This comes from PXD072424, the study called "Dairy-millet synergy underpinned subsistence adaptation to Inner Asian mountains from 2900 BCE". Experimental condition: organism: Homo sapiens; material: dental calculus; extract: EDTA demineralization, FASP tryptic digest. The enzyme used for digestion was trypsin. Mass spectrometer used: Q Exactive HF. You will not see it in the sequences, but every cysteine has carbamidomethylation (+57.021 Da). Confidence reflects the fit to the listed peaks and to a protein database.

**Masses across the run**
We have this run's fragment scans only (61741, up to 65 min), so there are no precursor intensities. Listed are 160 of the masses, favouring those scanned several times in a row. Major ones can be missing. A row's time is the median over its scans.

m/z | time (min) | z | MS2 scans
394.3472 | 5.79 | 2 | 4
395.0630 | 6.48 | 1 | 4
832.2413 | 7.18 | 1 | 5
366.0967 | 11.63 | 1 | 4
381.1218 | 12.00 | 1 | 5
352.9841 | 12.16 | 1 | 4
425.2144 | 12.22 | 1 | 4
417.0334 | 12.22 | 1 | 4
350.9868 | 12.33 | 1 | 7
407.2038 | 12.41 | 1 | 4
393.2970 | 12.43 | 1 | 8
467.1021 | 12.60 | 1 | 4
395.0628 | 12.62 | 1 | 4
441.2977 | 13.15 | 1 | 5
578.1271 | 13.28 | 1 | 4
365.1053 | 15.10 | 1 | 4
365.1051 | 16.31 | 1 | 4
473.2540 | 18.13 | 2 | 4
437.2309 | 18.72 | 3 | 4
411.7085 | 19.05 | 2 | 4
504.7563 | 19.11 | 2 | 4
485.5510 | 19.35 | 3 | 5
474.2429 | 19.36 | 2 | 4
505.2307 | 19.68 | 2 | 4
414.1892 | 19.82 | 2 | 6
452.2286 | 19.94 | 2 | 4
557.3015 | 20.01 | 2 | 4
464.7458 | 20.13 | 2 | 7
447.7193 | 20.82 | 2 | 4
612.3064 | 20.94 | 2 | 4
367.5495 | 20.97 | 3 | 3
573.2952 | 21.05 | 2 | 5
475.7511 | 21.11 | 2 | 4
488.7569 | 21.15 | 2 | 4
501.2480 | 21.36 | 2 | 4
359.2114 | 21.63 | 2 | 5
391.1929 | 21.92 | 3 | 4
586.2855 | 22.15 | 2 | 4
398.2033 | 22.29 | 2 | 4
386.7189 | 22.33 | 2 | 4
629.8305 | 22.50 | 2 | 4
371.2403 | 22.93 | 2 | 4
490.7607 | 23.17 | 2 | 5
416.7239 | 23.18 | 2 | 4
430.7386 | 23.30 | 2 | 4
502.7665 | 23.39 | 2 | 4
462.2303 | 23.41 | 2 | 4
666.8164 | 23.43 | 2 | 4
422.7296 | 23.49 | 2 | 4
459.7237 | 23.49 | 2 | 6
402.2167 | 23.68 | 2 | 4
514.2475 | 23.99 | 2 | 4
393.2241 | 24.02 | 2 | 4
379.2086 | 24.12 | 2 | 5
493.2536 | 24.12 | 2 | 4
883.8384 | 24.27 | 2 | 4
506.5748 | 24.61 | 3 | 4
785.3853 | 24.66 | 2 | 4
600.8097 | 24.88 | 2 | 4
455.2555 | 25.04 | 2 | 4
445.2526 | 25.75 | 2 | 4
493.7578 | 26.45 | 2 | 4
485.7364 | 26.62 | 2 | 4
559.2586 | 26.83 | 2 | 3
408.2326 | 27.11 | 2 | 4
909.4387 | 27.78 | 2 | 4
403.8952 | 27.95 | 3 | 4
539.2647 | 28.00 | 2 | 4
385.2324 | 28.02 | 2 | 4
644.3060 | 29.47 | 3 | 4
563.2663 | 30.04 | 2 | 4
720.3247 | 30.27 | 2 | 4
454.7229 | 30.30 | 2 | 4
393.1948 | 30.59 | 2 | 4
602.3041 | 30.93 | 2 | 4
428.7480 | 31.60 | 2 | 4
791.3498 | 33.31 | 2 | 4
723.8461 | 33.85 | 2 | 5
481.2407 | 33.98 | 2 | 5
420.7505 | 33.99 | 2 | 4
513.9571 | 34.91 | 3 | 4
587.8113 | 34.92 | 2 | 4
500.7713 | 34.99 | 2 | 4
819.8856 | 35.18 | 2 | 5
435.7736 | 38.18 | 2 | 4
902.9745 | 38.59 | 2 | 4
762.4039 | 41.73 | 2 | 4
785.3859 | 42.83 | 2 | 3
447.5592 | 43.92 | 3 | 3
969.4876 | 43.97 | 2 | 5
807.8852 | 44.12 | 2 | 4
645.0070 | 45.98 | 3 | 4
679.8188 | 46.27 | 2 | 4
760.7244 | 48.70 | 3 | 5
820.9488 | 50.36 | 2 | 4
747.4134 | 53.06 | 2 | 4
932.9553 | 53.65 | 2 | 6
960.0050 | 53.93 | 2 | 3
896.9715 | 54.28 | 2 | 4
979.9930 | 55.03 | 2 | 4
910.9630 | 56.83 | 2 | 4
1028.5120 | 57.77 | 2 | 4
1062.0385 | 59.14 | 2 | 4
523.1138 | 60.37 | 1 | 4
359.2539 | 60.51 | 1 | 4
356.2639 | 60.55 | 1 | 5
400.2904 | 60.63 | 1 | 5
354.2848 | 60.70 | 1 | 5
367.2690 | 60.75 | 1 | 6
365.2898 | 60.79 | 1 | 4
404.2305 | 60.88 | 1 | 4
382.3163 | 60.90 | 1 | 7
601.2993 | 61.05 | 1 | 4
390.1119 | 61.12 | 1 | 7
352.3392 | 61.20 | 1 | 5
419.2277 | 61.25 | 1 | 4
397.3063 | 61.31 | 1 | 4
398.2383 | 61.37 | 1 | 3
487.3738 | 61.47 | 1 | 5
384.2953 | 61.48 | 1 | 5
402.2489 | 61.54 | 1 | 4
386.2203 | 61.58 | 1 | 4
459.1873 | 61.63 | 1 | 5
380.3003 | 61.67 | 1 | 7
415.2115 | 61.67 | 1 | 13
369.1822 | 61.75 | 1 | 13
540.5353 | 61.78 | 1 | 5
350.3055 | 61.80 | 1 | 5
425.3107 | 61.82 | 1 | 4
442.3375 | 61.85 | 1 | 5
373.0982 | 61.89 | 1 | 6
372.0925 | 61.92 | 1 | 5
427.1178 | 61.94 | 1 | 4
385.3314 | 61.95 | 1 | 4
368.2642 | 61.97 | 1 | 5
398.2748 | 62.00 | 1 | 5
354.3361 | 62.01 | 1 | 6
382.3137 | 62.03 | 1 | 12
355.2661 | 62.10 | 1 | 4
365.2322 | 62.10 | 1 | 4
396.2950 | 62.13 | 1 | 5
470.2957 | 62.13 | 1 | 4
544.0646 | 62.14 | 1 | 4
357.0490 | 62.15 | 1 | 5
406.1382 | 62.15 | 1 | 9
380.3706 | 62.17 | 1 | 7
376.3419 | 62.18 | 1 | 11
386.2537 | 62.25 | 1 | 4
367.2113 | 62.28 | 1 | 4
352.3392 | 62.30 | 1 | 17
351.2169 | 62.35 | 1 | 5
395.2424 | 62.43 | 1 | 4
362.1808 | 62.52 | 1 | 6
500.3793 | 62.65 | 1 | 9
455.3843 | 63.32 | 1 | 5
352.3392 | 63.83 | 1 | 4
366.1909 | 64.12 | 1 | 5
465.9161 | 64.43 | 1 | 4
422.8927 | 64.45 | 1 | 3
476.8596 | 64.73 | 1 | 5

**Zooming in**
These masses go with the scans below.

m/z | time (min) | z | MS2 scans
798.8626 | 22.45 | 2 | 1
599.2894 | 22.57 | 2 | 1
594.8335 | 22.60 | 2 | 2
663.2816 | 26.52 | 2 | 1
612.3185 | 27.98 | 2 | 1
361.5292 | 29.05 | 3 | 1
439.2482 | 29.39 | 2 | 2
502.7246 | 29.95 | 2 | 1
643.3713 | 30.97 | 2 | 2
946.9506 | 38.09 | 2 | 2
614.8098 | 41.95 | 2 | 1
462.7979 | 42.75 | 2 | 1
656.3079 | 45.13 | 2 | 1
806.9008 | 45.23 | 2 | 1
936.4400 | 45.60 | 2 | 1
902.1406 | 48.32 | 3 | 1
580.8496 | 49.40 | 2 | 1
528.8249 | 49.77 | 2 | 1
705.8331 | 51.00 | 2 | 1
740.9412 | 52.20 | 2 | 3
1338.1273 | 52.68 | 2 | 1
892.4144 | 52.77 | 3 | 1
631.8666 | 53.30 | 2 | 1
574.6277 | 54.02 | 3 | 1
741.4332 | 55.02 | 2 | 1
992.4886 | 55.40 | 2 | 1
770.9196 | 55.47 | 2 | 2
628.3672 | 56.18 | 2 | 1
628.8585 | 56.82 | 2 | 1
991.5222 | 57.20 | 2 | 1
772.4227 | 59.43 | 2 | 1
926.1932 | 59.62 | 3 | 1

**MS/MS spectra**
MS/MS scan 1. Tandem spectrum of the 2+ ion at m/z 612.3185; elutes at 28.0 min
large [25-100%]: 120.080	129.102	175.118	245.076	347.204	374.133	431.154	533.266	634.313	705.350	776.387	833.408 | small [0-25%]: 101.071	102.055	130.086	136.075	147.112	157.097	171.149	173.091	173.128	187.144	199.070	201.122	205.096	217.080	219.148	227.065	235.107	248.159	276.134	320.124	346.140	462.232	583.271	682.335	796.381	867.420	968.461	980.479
Interpretation: VGVTANVGYDTK (confidence 0.95)
Fragment matches: {"y1": 147.112, "y2": 248.159, "y5": 583.271, "y6": 682.335, "y7": 796.381, "y8": 867.420, "y9": 968.461, "b2": 157.097, "y1-NH3": 130.086, "a2": 129.102, "immonium Y": 136.075}

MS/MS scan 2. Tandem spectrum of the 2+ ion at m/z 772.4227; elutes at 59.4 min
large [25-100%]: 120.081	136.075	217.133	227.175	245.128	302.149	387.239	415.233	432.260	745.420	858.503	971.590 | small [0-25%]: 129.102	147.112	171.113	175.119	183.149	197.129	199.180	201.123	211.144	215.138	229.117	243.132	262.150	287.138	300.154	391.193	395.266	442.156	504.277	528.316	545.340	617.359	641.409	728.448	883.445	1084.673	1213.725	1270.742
Interpretation: GN(deam)TGELLLQLLESR (confidence 0.95)
Fragment matches: {"y1": 175.119, "y2": 262.150, "y3": 391.193, "y4": 504.277, "y5": 617.359, "y6": 745.420, "y7": 858.503, "y8": 971.590, "y9": 1084.673, "y10": 1213.725, "y11": 1270.742, "y2-NH3": 245.128, "b5-H2O": 442.156, "internal GEL": 300.154}

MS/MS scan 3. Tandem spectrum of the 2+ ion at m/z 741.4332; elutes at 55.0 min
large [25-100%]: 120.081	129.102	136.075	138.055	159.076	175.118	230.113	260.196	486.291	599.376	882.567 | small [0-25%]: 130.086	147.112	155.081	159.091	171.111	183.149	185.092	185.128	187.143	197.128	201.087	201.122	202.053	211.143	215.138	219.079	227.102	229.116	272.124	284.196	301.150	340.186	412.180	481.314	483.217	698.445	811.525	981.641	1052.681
Interpretation: TGAAQ(deam)AVALVLPELK (confidence 0.95)
Fragment matches: {"y1": 147.112, "y2": 260.196, "y4": 486.291, "y5": 599.376, "y6": 698.445, "y7": 811.525, "y8": 882.567, "y9": 981.641, "y10": 1052.681, "b2": 159.076, "b3": 230.113, "b4": 301.150, "y1-H2O": 129.102, "y1-NH3": 130.086, "b5-H2O": 412.180, "b6-H2O": 483.217, "internal AV": 171.111, "internal LP-CO": 183.149, "internal AL": 185.128, "internal AQ(deam)": 201.087, "internal LP": 211.143, "internal PE": 227.102, "internal AAQ(deam)": 272.124, "internal VAL": 284.196, "internal LPE": 340.186}

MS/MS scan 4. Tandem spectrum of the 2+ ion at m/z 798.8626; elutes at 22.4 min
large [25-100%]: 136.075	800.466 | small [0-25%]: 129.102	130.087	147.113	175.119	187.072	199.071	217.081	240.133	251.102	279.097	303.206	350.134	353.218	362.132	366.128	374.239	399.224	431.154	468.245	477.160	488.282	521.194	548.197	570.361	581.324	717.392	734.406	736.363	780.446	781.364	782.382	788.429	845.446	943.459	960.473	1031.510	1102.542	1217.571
Interpretation: ESYDAAN(deam)GATQNAGVK (confidence 0.99)
Fragment matches: {"y1": 147.113, "y3": 303.206, "y4": 374.239, "y5": 488.282, "y7": 717.392, "y8": 788.429, "y9": 845.446, "y10": 960.473, "y11": 1031.510, "y12": 1102.542, "y13": 1217.571, "b2": 217.081, "y1-H2O": 129.102, "y1-NH3": 130.087, "b2-H2O": 199.071, "b3-H2O": 362.132, "b4-H2O": 477.160, "b5-H2O": 548.197, "internal YDA": 350.134, "internal SYD": 366.128, "immonium Y": 136.075}

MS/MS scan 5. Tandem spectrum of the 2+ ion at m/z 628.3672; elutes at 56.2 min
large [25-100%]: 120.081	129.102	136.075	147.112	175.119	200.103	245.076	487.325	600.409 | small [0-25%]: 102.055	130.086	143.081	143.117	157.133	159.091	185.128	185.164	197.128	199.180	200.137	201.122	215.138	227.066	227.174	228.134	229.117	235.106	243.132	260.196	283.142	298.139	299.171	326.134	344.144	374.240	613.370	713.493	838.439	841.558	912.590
Interpretation: EDVAQIILNIK (confidence 0.99)
Fragment matches: {"y1": 147.112, "y2": 260.196, "y3": 374.240, "y4": 487.325, "y5": 600.409, "y6": 713.493, "y7": 841.558, "y8": 912.590, "b2": 245.076, "b3": 344.144, "y1-H2O": 129.102, "y1-NH3": 130.086, "b2-H2O": 227.066, "b3-H2O": 326.134, "a1": 102.055, "internal VAQ": 299.171}

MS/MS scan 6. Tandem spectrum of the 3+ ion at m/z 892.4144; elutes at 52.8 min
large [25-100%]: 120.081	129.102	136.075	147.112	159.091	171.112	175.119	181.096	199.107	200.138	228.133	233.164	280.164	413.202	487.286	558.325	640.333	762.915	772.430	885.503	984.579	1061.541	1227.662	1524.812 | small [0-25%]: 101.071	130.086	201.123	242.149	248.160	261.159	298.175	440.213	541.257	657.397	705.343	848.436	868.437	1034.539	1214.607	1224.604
Interpretation: GAIESGDVTGQSWYYSSDGLAGIVDK (confidence 0.60)
Fragment matches: {"y1": 147.112, "y11": 1061.541, "y12": 1224.604, "b3": 242.149, "y1-H2O": 129.102, "y1-NH3": 130.086, "b5-H2O": 440.213, "a2": 101.071, "immonium Y": 136.075, "immonium W": 159.091}

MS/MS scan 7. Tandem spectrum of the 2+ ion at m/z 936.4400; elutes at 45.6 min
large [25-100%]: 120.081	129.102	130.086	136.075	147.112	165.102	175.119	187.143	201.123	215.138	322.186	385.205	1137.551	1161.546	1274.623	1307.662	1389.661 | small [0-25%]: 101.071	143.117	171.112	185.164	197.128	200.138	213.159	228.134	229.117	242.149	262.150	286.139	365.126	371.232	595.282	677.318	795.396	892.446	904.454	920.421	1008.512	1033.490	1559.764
Interpretation: FCGAEGIENVTVASDFR (confidence 0.99)
Fragment matches: {"y1": 175.119, "y2": 322.186, "y5": 595.282, "y7": 795.396, "y9": 1008.512, "y10": 1137.551, "y12": 1307.662, "b3": 365.126, "y6-NH3": 677.318, "immonium F": 120.081}

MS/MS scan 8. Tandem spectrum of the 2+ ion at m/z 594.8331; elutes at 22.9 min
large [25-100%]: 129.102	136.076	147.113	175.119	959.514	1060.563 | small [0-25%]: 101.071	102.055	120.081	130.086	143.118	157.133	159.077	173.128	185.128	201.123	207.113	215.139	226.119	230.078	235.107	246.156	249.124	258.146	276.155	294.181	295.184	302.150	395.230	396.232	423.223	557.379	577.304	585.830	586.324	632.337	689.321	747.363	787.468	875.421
Interpretation: KTGDTEVVLAR (confidence 0.99)
Fragment matches: {"y1": 175.119, "y2": 246.156, "y5": 557.379, "y7": 787.468, "y9": 959.514, "y10": 1060.563, "precursor-H2O++": 585.830, "precursor-NH3++": 586.324, "immonium E": 102.055}

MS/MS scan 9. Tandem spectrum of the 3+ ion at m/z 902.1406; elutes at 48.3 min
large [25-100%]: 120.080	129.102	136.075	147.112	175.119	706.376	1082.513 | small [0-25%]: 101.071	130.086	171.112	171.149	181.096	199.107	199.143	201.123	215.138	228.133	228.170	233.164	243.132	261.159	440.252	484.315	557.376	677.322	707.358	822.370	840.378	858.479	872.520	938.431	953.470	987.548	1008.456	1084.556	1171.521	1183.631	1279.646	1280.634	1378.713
Interpretation: RDYELYLEPTLQVSYKPTDFVK (confidence 0.90)
Fragment matches: {"y1": 147.112, "y6": 706.376, "y9": 1084.556, "y10": 1183.631, "b5": 677.322, "b6": 840.378, "b7": 953.470, "b8": 1082.513, "b21++": 1279.646, "y1-H2O": 129.102, "y1-NH3": 130.086, "y2-H2O": 228.170, "b6-H2O": 822.370, "internal PT-CO": 171.112, "internal PT-H2O": 181.096, "internal PT": 199.107, "internal TL": 215.138, "internal QV": 228.133, "internal EL": 243.132, "internal PTLQ": 440.252, "immonium Q": 101.071, "immonium F": 120.080, "immonium Y": 136.075}

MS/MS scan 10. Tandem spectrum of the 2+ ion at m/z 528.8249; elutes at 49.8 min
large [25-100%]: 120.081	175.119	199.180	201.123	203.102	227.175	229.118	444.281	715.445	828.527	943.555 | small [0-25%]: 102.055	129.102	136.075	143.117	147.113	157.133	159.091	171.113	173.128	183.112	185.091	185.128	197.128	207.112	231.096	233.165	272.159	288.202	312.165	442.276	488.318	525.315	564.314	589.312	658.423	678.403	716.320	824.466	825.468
Interpretation: VELGGISLIR (confidence 0.95)
Fragment matches: {"y1": 175.119, "y2": 288.202, "y4": 488.318, "y6": 658.423, "y7": 715.445, "y8": 828.527, "b2": 229.118, "a2": 201.123, "immonium E": 102.055}

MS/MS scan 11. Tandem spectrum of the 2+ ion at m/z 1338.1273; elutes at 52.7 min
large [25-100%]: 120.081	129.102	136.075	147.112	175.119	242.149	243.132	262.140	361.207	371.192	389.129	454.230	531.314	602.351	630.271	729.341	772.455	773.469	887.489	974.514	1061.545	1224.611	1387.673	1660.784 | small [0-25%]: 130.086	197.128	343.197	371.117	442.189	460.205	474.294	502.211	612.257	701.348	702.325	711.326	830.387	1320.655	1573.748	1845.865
Interpretation: GAIESGDVTGQSWYYSSDGLAGIVDK (confidence 0.99)
Fragment matches: {"y1": 147.112, "y2": 262.140, "y3": 361.207, "y4": 474.294, "y5": 531.314, "y6": 602.351, "y8": 772.455, "y9": 887.489, "y10": 974.514, "y11": 1061.545, "y12": 1224.611, "y13": 1387.673, "y14": 1573.748, "y15": 1660.784, "y17": 1845.865, "b3": 242.149, "b4": 371.192, "b7": 630.271, "b8": 729.341, "b9": 830.387, "y1-H2O": 129.102, "y1-NH3": 130.086, "y3-H2O": 343.197, "b7-H2O": 612.257, "b8-H2O": 711.326, "a8": 701.348, "internal IE": 243.132, "internal ESGD": 389.129, "immonium Y": 136.075}

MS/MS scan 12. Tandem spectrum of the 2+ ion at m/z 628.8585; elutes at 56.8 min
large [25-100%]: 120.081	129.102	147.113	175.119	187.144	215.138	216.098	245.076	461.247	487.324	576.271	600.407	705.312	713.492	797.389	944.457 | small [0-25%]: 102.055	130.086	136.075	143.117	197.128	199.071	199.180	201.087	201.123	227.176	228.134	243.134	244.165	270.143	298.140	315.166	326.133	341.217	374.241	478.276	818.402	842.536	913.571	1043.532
Compared with scan 5, this peptide measures about 0.98 Da heavier. Shared peaks include that scan's b2, y1, y3, y4, y5 and y6. Shifted by that mass: that scan's y7 to 842.536, y8 to 913.571.
Interpretation: EDVAQ(deam)IILNIK (confidence 0.99)
Fragment matches: {"y1": 147.113, "y3": 374.241, "y4": 487.324, "y5": 600.407, "y6": 713.492, "y7": 842.536, "y8": 913.571, "b2": 245.076, "y1-H2O": 129.102, "y1-NH3": 130.086, "b3-H2O": 326.133, "a1": 102.055, "internal ILN": 341.217}

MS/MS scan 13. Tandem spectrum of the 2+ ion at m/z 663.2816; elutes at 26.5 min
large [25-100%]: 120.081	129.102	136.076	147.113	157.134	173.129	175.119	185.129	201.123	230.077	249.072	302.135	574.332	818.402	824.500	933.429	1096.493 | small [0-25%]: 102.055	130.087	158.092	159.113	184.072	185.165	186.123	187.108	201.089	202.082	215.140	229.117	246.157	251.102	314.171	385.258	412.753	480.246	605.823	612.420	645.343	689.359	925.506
Interpretation: NDYDEDSLQAR (confidence 0.99)
Fragment matches: {"y1": 175.119, "y2": 246.157, "y5": 574.332, "y6": 689.359, "y7": 818.402, "y8": 933.429, "y9": 1096.493, "b2": 230.077, "y1-NH3": 158.092, "a2": 202.082, "immonium E": 102.055, "immonium Y": 136.076}

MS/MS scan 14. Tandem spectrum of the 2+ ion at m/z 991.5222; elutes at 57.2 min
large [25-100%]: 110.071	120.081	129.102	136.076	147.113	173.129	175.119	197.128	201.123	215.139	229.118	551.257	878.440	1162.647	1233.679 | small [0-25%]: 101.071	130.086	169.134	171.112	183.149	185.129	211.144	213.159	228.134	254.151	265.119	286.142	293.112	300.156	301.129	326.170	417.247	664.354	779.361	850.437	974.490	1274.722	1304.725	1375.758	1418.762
Interpretation: SLYEANAAGTDFVLILER (confidence 0.90)
Fragment matches: {"y1": 175.119, "y3": 417.247, "y10": 1162.647, "y11": 1233.679, "y12": 1304.725, "y13": 1418.762, "b2": 201.123, "a2": 173.129, "internal VL": 213.159, "internal YE-CO": 265.119, "internal YE": 293.112, "immonium F": 120.081, "immonium Y": 136.076}

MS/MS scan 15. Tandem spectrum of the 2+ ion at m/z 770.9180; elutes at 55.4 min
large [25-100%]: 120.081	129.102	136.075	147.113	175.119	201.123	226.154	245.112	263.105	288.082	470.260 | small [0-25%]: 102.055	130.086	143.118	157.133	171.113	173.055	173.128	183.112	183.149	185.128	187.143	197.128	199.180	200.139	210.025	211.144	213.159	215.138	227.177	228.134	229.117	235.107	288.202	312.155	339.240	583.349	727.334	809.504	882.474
Interpretation: GDDITMVLILPKPE (confidence 0.80)
Fragment matches: {"y2": 245.112, "y4": 470.260, "y5": 583.349, "y7": 809.504, "b2": 173.055, "b3": 288.082, "internal LPK": 339.240, "immonium E": 102.055}

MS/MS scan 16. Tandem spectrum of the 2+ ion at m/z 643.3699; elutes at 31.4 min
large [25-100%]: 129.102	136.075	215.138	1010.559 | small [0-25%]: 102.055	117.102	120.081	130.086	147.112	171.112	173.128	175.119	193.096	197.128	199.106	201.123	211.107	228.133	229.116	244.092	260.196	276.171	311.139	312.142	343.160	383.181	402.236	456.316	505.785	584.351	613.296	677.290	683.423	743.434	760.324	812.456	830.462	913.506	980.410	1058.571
Interpretation: FKPTEVAQLPR (confidence 0.99)
Fragment matches: {"y1": 175.119, "y5": 584.351, "y6": 683.423, "y7": 812.456, "y8": 913.506, "y9": 1010.559, "y9++": 505.785, "b2": 276.171, "immonium E": 102.055, "immonium F": 120.081}

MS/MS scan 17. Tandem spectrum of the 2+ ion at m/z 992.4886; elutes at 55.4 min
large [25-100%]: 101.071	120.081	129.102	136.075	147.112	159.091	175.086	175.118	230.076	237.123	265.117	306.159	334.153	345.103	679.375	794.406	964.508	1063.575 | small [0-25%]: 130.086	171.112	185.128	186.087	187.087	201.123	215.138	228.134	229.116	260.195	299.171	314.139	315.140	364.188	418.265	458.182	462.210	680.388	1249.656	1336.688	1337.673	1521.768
Interpretation: FWQGQSWVGLDGGFGTIK via the M+1 peak (confidence 0.98)
Fragment matches: {"y1": 147.112, "y2": 260.195, "y4": 418.265, "y7": 679.375, "y8": 794.406, "y10": 964.508, "y11": 1063.575, "y12": 1249.656, "y13": 1336.688, "y15": 1521.768, "b2": 334.153, "b3": 462.210, "y1-H2O": 129.102, "y1-NH3": 130.086, "a2": 306.159, "internal GL": 171.112, "internal QG": 186.087, "internal LD-CO": 201.123, "internal TI": 215.138, "internal LD": 229.116, "internal DGG": 230.076, "immonium Q": 101.071, "immonium F": 120.081, "immonium W": 159.091}

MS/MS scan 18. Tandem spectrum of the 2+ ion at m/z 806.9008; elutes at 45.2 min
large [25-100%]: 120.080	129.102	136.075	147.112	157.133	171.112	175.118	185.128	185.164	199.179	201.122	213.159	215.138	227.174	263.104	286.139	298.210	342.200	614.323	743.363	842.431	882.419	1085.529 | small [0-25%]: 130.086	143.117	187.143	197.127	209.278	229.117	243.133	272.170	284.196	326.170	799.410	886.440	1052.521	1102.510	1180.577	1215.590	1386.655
Interpretation: LGDFGAGLGYGQ(deam)SELK (confidence 0.75)
Fragment matches: {"y1": 147.112, "y8": 882.419, "y10": 1052.521, "y12": 1180.577, "b2": 171.112, "b3": 286.139, "y1-H2O": 129.102, "y1-NH3": 130.086, "a2": 143.117, "immonium F": 120.080, "immonium Y": 136.075}

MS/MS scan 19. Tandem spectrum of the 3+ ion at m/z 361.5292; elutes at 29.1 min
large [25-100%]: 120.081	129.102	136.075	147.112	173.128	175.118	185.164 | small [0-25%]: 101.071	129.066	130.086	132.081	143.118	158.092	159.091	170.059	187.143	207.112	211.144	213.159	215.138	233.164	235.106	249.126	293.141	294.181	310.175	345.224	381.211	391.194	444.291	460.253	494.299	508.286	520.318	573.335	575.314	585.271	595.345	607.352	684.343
Interpretation: WVLVGHSER (confidence 0.99)
Fragment matches: {"y1": 175.118, "y3": 391.194, "y5": 585.271, "y5++": 293.141, "y6": 684.343, "y1-NH3": 158.092, "b7-H2O++": 381.211, "immonium W": 159.091}

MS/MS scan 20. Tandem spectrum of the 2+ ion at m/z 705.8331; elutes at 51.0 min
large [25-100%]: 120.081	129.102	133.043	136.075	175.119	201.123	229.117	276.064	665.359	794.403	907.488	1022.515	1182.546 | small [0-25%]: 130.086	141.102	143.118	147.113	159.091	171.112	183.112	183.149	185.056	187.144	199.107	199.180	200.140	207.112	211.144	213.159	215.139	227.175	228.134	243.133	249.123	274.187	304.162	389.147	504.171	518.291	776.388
Interpretation: DLCDIEFTIER (confidence 0.99)
Fragment matches: {"y1": 175.119, "y2": 304.162, "y4": 518.291, "y5": 665.359, "y6": 794.403, "y7": 907.488, "y8": 1022.515, "y9": 1182.546, "b2": 229.117, "b3": 389.147, "b4": 504.171, "y6-H2O": 776.388, "a2": 201.123, "internal TI-CO": 187.144, "internal TI": 215.139, "internal IE": 243.133, "internal FT": 249.123, "internal CD": 276.064, "immonium F": 120.081, "immonium C(cam)": 133.043}

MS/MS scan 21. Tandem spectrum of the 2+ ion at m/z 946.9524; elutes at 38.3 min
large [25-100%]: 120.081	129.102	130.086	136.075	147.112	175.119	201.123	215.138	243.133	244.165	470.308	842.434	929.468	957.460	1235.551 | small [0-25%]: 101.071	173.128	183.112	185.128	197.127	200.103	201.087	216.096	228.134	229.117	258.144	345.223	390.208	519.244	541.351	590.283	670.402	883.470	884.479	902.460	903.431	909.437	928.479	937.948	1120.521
Interpretation: not identified

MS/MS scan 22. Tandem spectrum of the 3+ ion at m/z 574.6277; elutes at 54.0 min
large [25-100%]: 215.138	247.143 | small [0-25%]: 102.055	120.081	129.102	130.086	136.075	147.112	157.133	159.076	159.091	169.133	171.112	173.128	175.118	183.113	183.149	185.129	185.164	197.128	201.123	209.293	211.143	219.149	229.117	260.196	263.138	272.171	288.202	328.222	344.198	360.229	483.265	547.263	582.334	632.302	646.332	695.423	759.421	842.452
Interpretation: VFDGVNLAM(ox)LVGAM(ox)PR (confidence 0.90)
Fragment matches: {"y1": 175.118, "y2": 272.171, "y5": 547.263, "y6": 646.332, "y7": 759.421, "b2": 247.143, "b6": 632.302, "y5-CH4SO": 483.265, "y6-CH4SO": 582.334, "y8-CH4SO": 842.452, "a2": 219.149, "immonium F": 120.081}

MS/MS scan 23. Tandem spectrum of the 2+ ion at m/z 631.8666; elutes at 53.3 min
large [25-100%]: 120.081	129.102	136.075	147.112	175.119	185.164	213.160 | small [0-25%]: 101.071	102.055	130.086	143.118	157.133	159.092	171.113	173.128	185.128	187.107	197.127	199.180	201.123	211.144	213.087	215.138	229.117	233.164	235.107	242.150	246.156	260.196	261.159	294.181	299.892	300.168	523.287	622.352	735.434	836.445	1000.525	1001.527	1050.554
Interpretation: IVEWLVTQFK (confidence 0.90)
Fragment matches: {"y1": 147.112, "y2": 294.181, "y4": 523.287, "y5": 622.352, "y6": 735.434, "y8": 1050.554, "b2": 213.160, "y1-H2O": 129.102, "y1-NH3": 130.086, "a2": 185.164, "internal VT-CO": 173.128, "internal VT": 201.123, "internal VE": 229.117, "internal WL": 300.168, "immonium Q": 101.071, "immonium E": 102.055, "immonium F": 120.081, "immonium W": 159.092}

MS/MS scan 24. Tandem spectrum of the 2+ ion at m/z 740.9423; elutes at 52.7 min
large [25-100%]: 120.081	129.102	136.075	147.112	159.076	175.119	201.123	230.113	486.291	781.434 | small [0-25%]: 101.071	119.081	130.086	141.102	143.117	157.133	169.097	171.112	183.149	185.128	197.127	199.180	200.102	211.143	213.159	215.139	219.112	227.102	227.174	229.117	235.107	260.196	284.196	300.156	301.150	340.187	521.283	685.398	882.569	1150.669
Relative to scan 3, this peptide measures about 0.98 Da lighter. Recurring here: that scan's b2, b3, b4, y1, y2, y4 and y8.
Interpretation: TGAAQAVALVLPELK (confidence 0.99)
Fragment matches: {"y1": 147.112, "y2": 260.196, "y4": 486.291, "y8": 882.569, "b2": 159.076, "b3": 230.113, "b4": 301.150, "y1-H2O": 129.102, "y1-NH3": 130.086, "internal GAA": 200.102, "internal VAL": 284.196, "internal LPE": 340.187, "immonium Q": 101.071}

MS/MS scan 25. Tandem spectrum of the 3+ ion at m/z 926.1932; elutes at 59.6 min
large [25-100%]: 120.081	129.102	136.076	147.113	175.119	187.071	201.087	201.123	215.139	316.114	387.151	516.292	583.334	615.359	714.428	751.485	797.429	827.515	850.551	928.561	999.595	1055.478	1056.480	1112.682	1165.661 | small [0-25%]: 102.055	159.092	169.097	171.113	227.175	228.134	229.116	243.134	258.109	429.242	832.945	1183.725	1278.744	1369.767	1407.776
Interpretation: ASRPLLIVAEDIEGEALATLVVNNIR (confidence 0.99)
Fragment matches: {"y1": 175.119, "y4": 516.292, "y5": 615.359, "y6": 714.428, "y7": 827.515, "y8": 928.561, "y9": 999.595, "y10": 1112.682, "y11": 1183.725, "b7": 751.485, "b8": 850.551, "b11": 1165.661, "b11++": 583.334, "b12": 1278.744, "b13": 1407.776, "b15++": 797.429, "b16++": 832.945, "internal VA": 171.113, "internal EG": 187.071, "internal AE": 201.087, "internal TL": 215.139, "internal LL": 227.175, "internal NI": 228.134, "internal IE": 243.134, "internal GEA": 258.109, "internal AED": 316.114, "internal EGEA": 387.151, "immonium E": 102.055}

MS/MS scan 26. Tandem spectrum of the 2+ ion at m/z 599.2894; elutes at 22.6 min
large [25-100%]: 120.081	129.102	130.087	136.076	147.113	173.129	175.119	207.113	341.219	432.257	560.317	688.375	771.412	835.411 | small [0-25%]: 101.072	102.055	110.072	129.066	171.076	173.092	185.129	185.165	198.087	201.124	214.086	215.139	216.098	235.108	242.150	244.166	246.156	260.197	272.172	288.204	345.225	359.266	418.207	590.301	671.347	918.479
Interpretation: GASFM(ox)QQSVAR (confidence 0.99)
Fragment matches: {"y1": 175.119, "y2": 246.156, "y3": 345.225, "y4": 432.257, "y5": 560.317, "y6": 688.375, "y7": 835.411, "y7++": 418.207, "b2": 129.066, "b3": 216.098, "y6-NH3": 671.347, "y7-CH4SO": 771.412, "y8-CH4SO": 918.479, "b3-H2O": 198.087, "a2": 101.072, "internal SF-CO": 207.113, "internal SF": 235.108, "immonium F": 120.081}

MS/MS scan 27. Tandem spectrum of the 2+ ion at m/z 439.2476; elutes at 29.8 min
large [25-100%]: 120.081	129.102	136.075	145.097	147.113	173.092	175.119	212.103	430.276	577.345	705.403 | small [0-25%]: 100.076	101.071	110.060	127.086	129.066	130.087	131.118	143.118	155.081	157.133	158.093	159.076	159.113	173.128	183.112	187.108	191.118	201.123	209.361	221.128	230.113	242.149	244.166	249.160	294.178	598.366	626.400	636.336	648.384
Interpretation: ATGAFGVVR (confidence 0.99)
Fragment matches: {"y1": 175.119, "y4": 430.276, "y5": 577.345, "y6": 648.384, "y7": 705.403, "b2": 173.092, "b3": 230.113, "y1-NH3": 158.093, "b2-H2O": 155.081, "b3-H2O": 212.103, "a2": 145.097, "internal GA-CO": 101.071, "internal GA": 129.066, "internal TG": 159.076, "immonium F": 120.081}

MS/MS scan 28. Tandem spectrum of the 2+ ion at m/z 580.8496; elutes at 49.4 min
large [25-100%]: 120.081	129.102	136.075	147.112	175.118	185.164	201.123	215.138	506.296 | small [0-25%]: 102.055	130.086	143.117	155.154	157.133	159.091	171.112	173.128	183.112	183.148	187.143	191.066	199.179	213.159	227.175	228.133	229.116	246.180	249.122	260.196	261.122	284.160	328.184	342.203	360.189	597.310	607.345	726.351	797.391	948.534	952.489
Interpretation: VLDLLTPYVK (confidence 0.99)
Fragment matches: {"y1": 147.112, "y2": 246.180, "y4": 506.296, "y5": 607.345, "y8": 948.534, "b2": 213.159, "b3": 328.184, "y1-H2O": 129.102, "y1-NH3": 130.086, "a2": 185.164, "internal LDL": 342.203, "internal PYV": 360.189, "immonium Y": 136.075}

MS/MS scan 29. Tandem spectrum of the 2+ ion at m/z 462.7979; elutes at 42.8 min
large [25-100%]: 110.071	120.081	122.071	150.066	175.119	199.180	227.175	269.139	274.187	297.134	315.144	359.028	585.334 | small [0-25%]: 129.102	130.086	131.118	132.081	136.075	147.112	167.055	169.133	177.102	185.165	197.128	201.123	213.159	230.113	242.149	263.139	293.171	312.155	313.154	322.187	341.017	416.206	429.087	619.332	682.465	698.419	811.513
Interpretation: ILLPVDVR (confidence 0.80)
Fragment matches: {"y1": 175.119, "y2": 274.187, "y5": 585.334, "y5++": 293.171, "y6": 698.419, "b2": 227.175, "a2": 199.180, "internal PVD": 312.155}

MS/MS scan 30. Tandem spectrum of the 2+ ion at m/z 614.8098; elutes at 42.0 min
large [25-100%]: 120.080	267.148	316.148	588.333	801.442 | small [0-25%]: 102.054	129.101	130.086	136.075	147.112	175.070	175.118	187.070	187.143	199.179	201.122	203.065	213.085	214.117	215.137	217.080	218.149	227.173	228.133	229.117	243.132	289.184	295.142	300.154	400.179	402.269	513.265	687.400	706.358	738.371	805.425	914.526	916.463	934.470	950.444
Interpretation: FFEVTDETLK (confidence 0.90)
Fragment matches: {"y1": 147.112, "y6": 706.358, "y7": 805.425, "y8": 934.470, "b2": 295.142, "y1-H2O": 129.101, "y1-NH3": 130.086, "y8-H2O": 916.463, "a2": 267.148, "internal TL-CO": 187.143, "internal VT": 201.122, "internal TL": 215.137, "internal TD": 217.080, "internal EV": 229.117, "internal VTD": 316.148, "immonium E": 102.054, "immonium F": 120.080}

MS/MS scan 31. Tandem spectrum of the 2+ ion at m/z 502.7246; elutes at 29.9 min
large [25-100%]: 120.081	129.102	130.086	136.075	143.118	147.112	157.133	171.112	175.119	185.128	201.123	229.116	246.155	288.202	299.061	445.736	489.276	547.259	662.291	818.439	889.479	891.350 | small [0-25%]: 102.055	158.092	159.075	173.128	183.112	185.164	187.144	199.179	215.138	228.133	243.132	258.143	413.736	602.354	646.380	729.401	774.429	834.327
Interpretation: LGGDDWDAR (confidence 0.99)
Fragment matches: {"y1": 175.119, "y2": 246.155, "y4": 547.259, "y5": 662.291, "y7": 834.327, "y8": 891.350, "b2": 171.112, "b3": 228.133, "y1-NH3": 158.092, "a2": 143.118}

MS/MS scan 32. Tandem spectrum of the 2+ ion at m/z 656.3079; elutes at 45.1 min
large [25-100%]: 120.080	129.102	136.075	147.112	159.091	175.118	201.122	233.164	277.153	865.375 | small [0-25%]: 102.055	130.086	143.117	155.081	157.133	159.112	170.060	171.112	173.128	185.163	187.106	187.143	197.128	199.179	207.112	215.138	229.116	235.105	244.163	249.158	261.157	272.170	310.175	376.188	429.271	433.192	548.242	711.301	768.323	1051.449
Interpretation: FLWPGYGDNSR (confidence 0.99)
Fragment matches: {"y1": 175.118, "y3": 376.188, "y5": 548.242, "y6": 711.301, "y7": 768.323, "y8": 865.375, "y8++": 433.192, "y9": 1051.449, "b2": 261.157, "a2": 233.164, "internal PG": 155.081, "immonium F": 120.080, "immonium Y": 136.075, "immonium W": 159.091}

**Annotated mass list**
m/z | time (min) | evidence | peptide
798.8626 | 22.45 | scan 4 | ESYDAAN(deam)GATQNAGVK
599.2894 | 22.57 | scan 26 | GASFM(ox)QQSVAR
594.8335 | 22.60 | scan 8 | KTGDTEVVLAR
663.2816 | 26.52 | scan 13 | NDYDEDSLQAR
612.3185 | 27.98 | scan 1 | VGVTANVGYDTK
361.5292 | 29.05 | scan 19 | WVLVGHSER
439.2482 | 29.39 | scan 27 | ATGAFGVVR
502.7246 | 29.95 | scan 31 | LGGDDWDAR
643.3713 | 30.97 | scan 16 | FKPTEVAQLPR
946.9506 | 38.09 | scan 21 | no label
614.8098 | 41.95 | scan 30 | FFEVTDETLK
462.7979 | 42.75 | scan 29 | ILLPVDVR (uncertain)
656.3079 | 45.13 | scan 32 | FLWPGYGDNSR
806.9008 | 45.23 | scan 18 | LGDFGAGLGYGQ(deam)SELK (uncertain)
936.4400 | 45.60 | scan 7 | FCGAEGIENVTVASDFR
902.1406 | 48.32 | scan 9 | RDYELYLEPTLQVSYKPTDFVK
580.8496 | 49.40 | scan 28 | VLDLLTPYVK
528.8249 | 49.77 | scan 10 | VELGGISLIR
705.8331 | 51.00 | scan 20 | DLCDIEFTIER
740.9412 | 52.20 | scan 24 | TGAAQAVALVLPELK
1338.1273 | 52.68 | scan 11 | GAIESGDVTGQSWYYSSDGLAGIVDK
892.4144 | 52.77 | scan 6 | GAIESGDVTGQSWYYSSDGLAGIVDK (uncertain)
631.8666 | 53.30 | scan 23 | IVEWLVTQFK
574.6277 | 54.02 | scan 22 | VFDGVNLAM(ox)LVGAM(ox)PR
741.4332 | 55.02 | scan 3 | TGAAQ(deam)AVALVLPELK
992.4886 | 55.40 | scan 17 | FWQGQSWVGLDGGFGTIK via the M+1 peak
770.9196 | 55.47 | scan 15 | GDDITMVLILPKPE (uncertain)
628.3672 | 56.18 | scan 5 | EDVAQIILNIK
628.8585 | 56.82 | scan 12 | EDVAQ(deam)IILNIK
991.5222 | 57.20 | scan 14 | SLYEANAAGTDFVLILER
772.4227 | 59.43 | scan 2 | GN(deam)TGELLLQLLESR
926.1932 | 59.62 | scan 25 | ASRPLLIVAEDIEGEALATLVVNNIR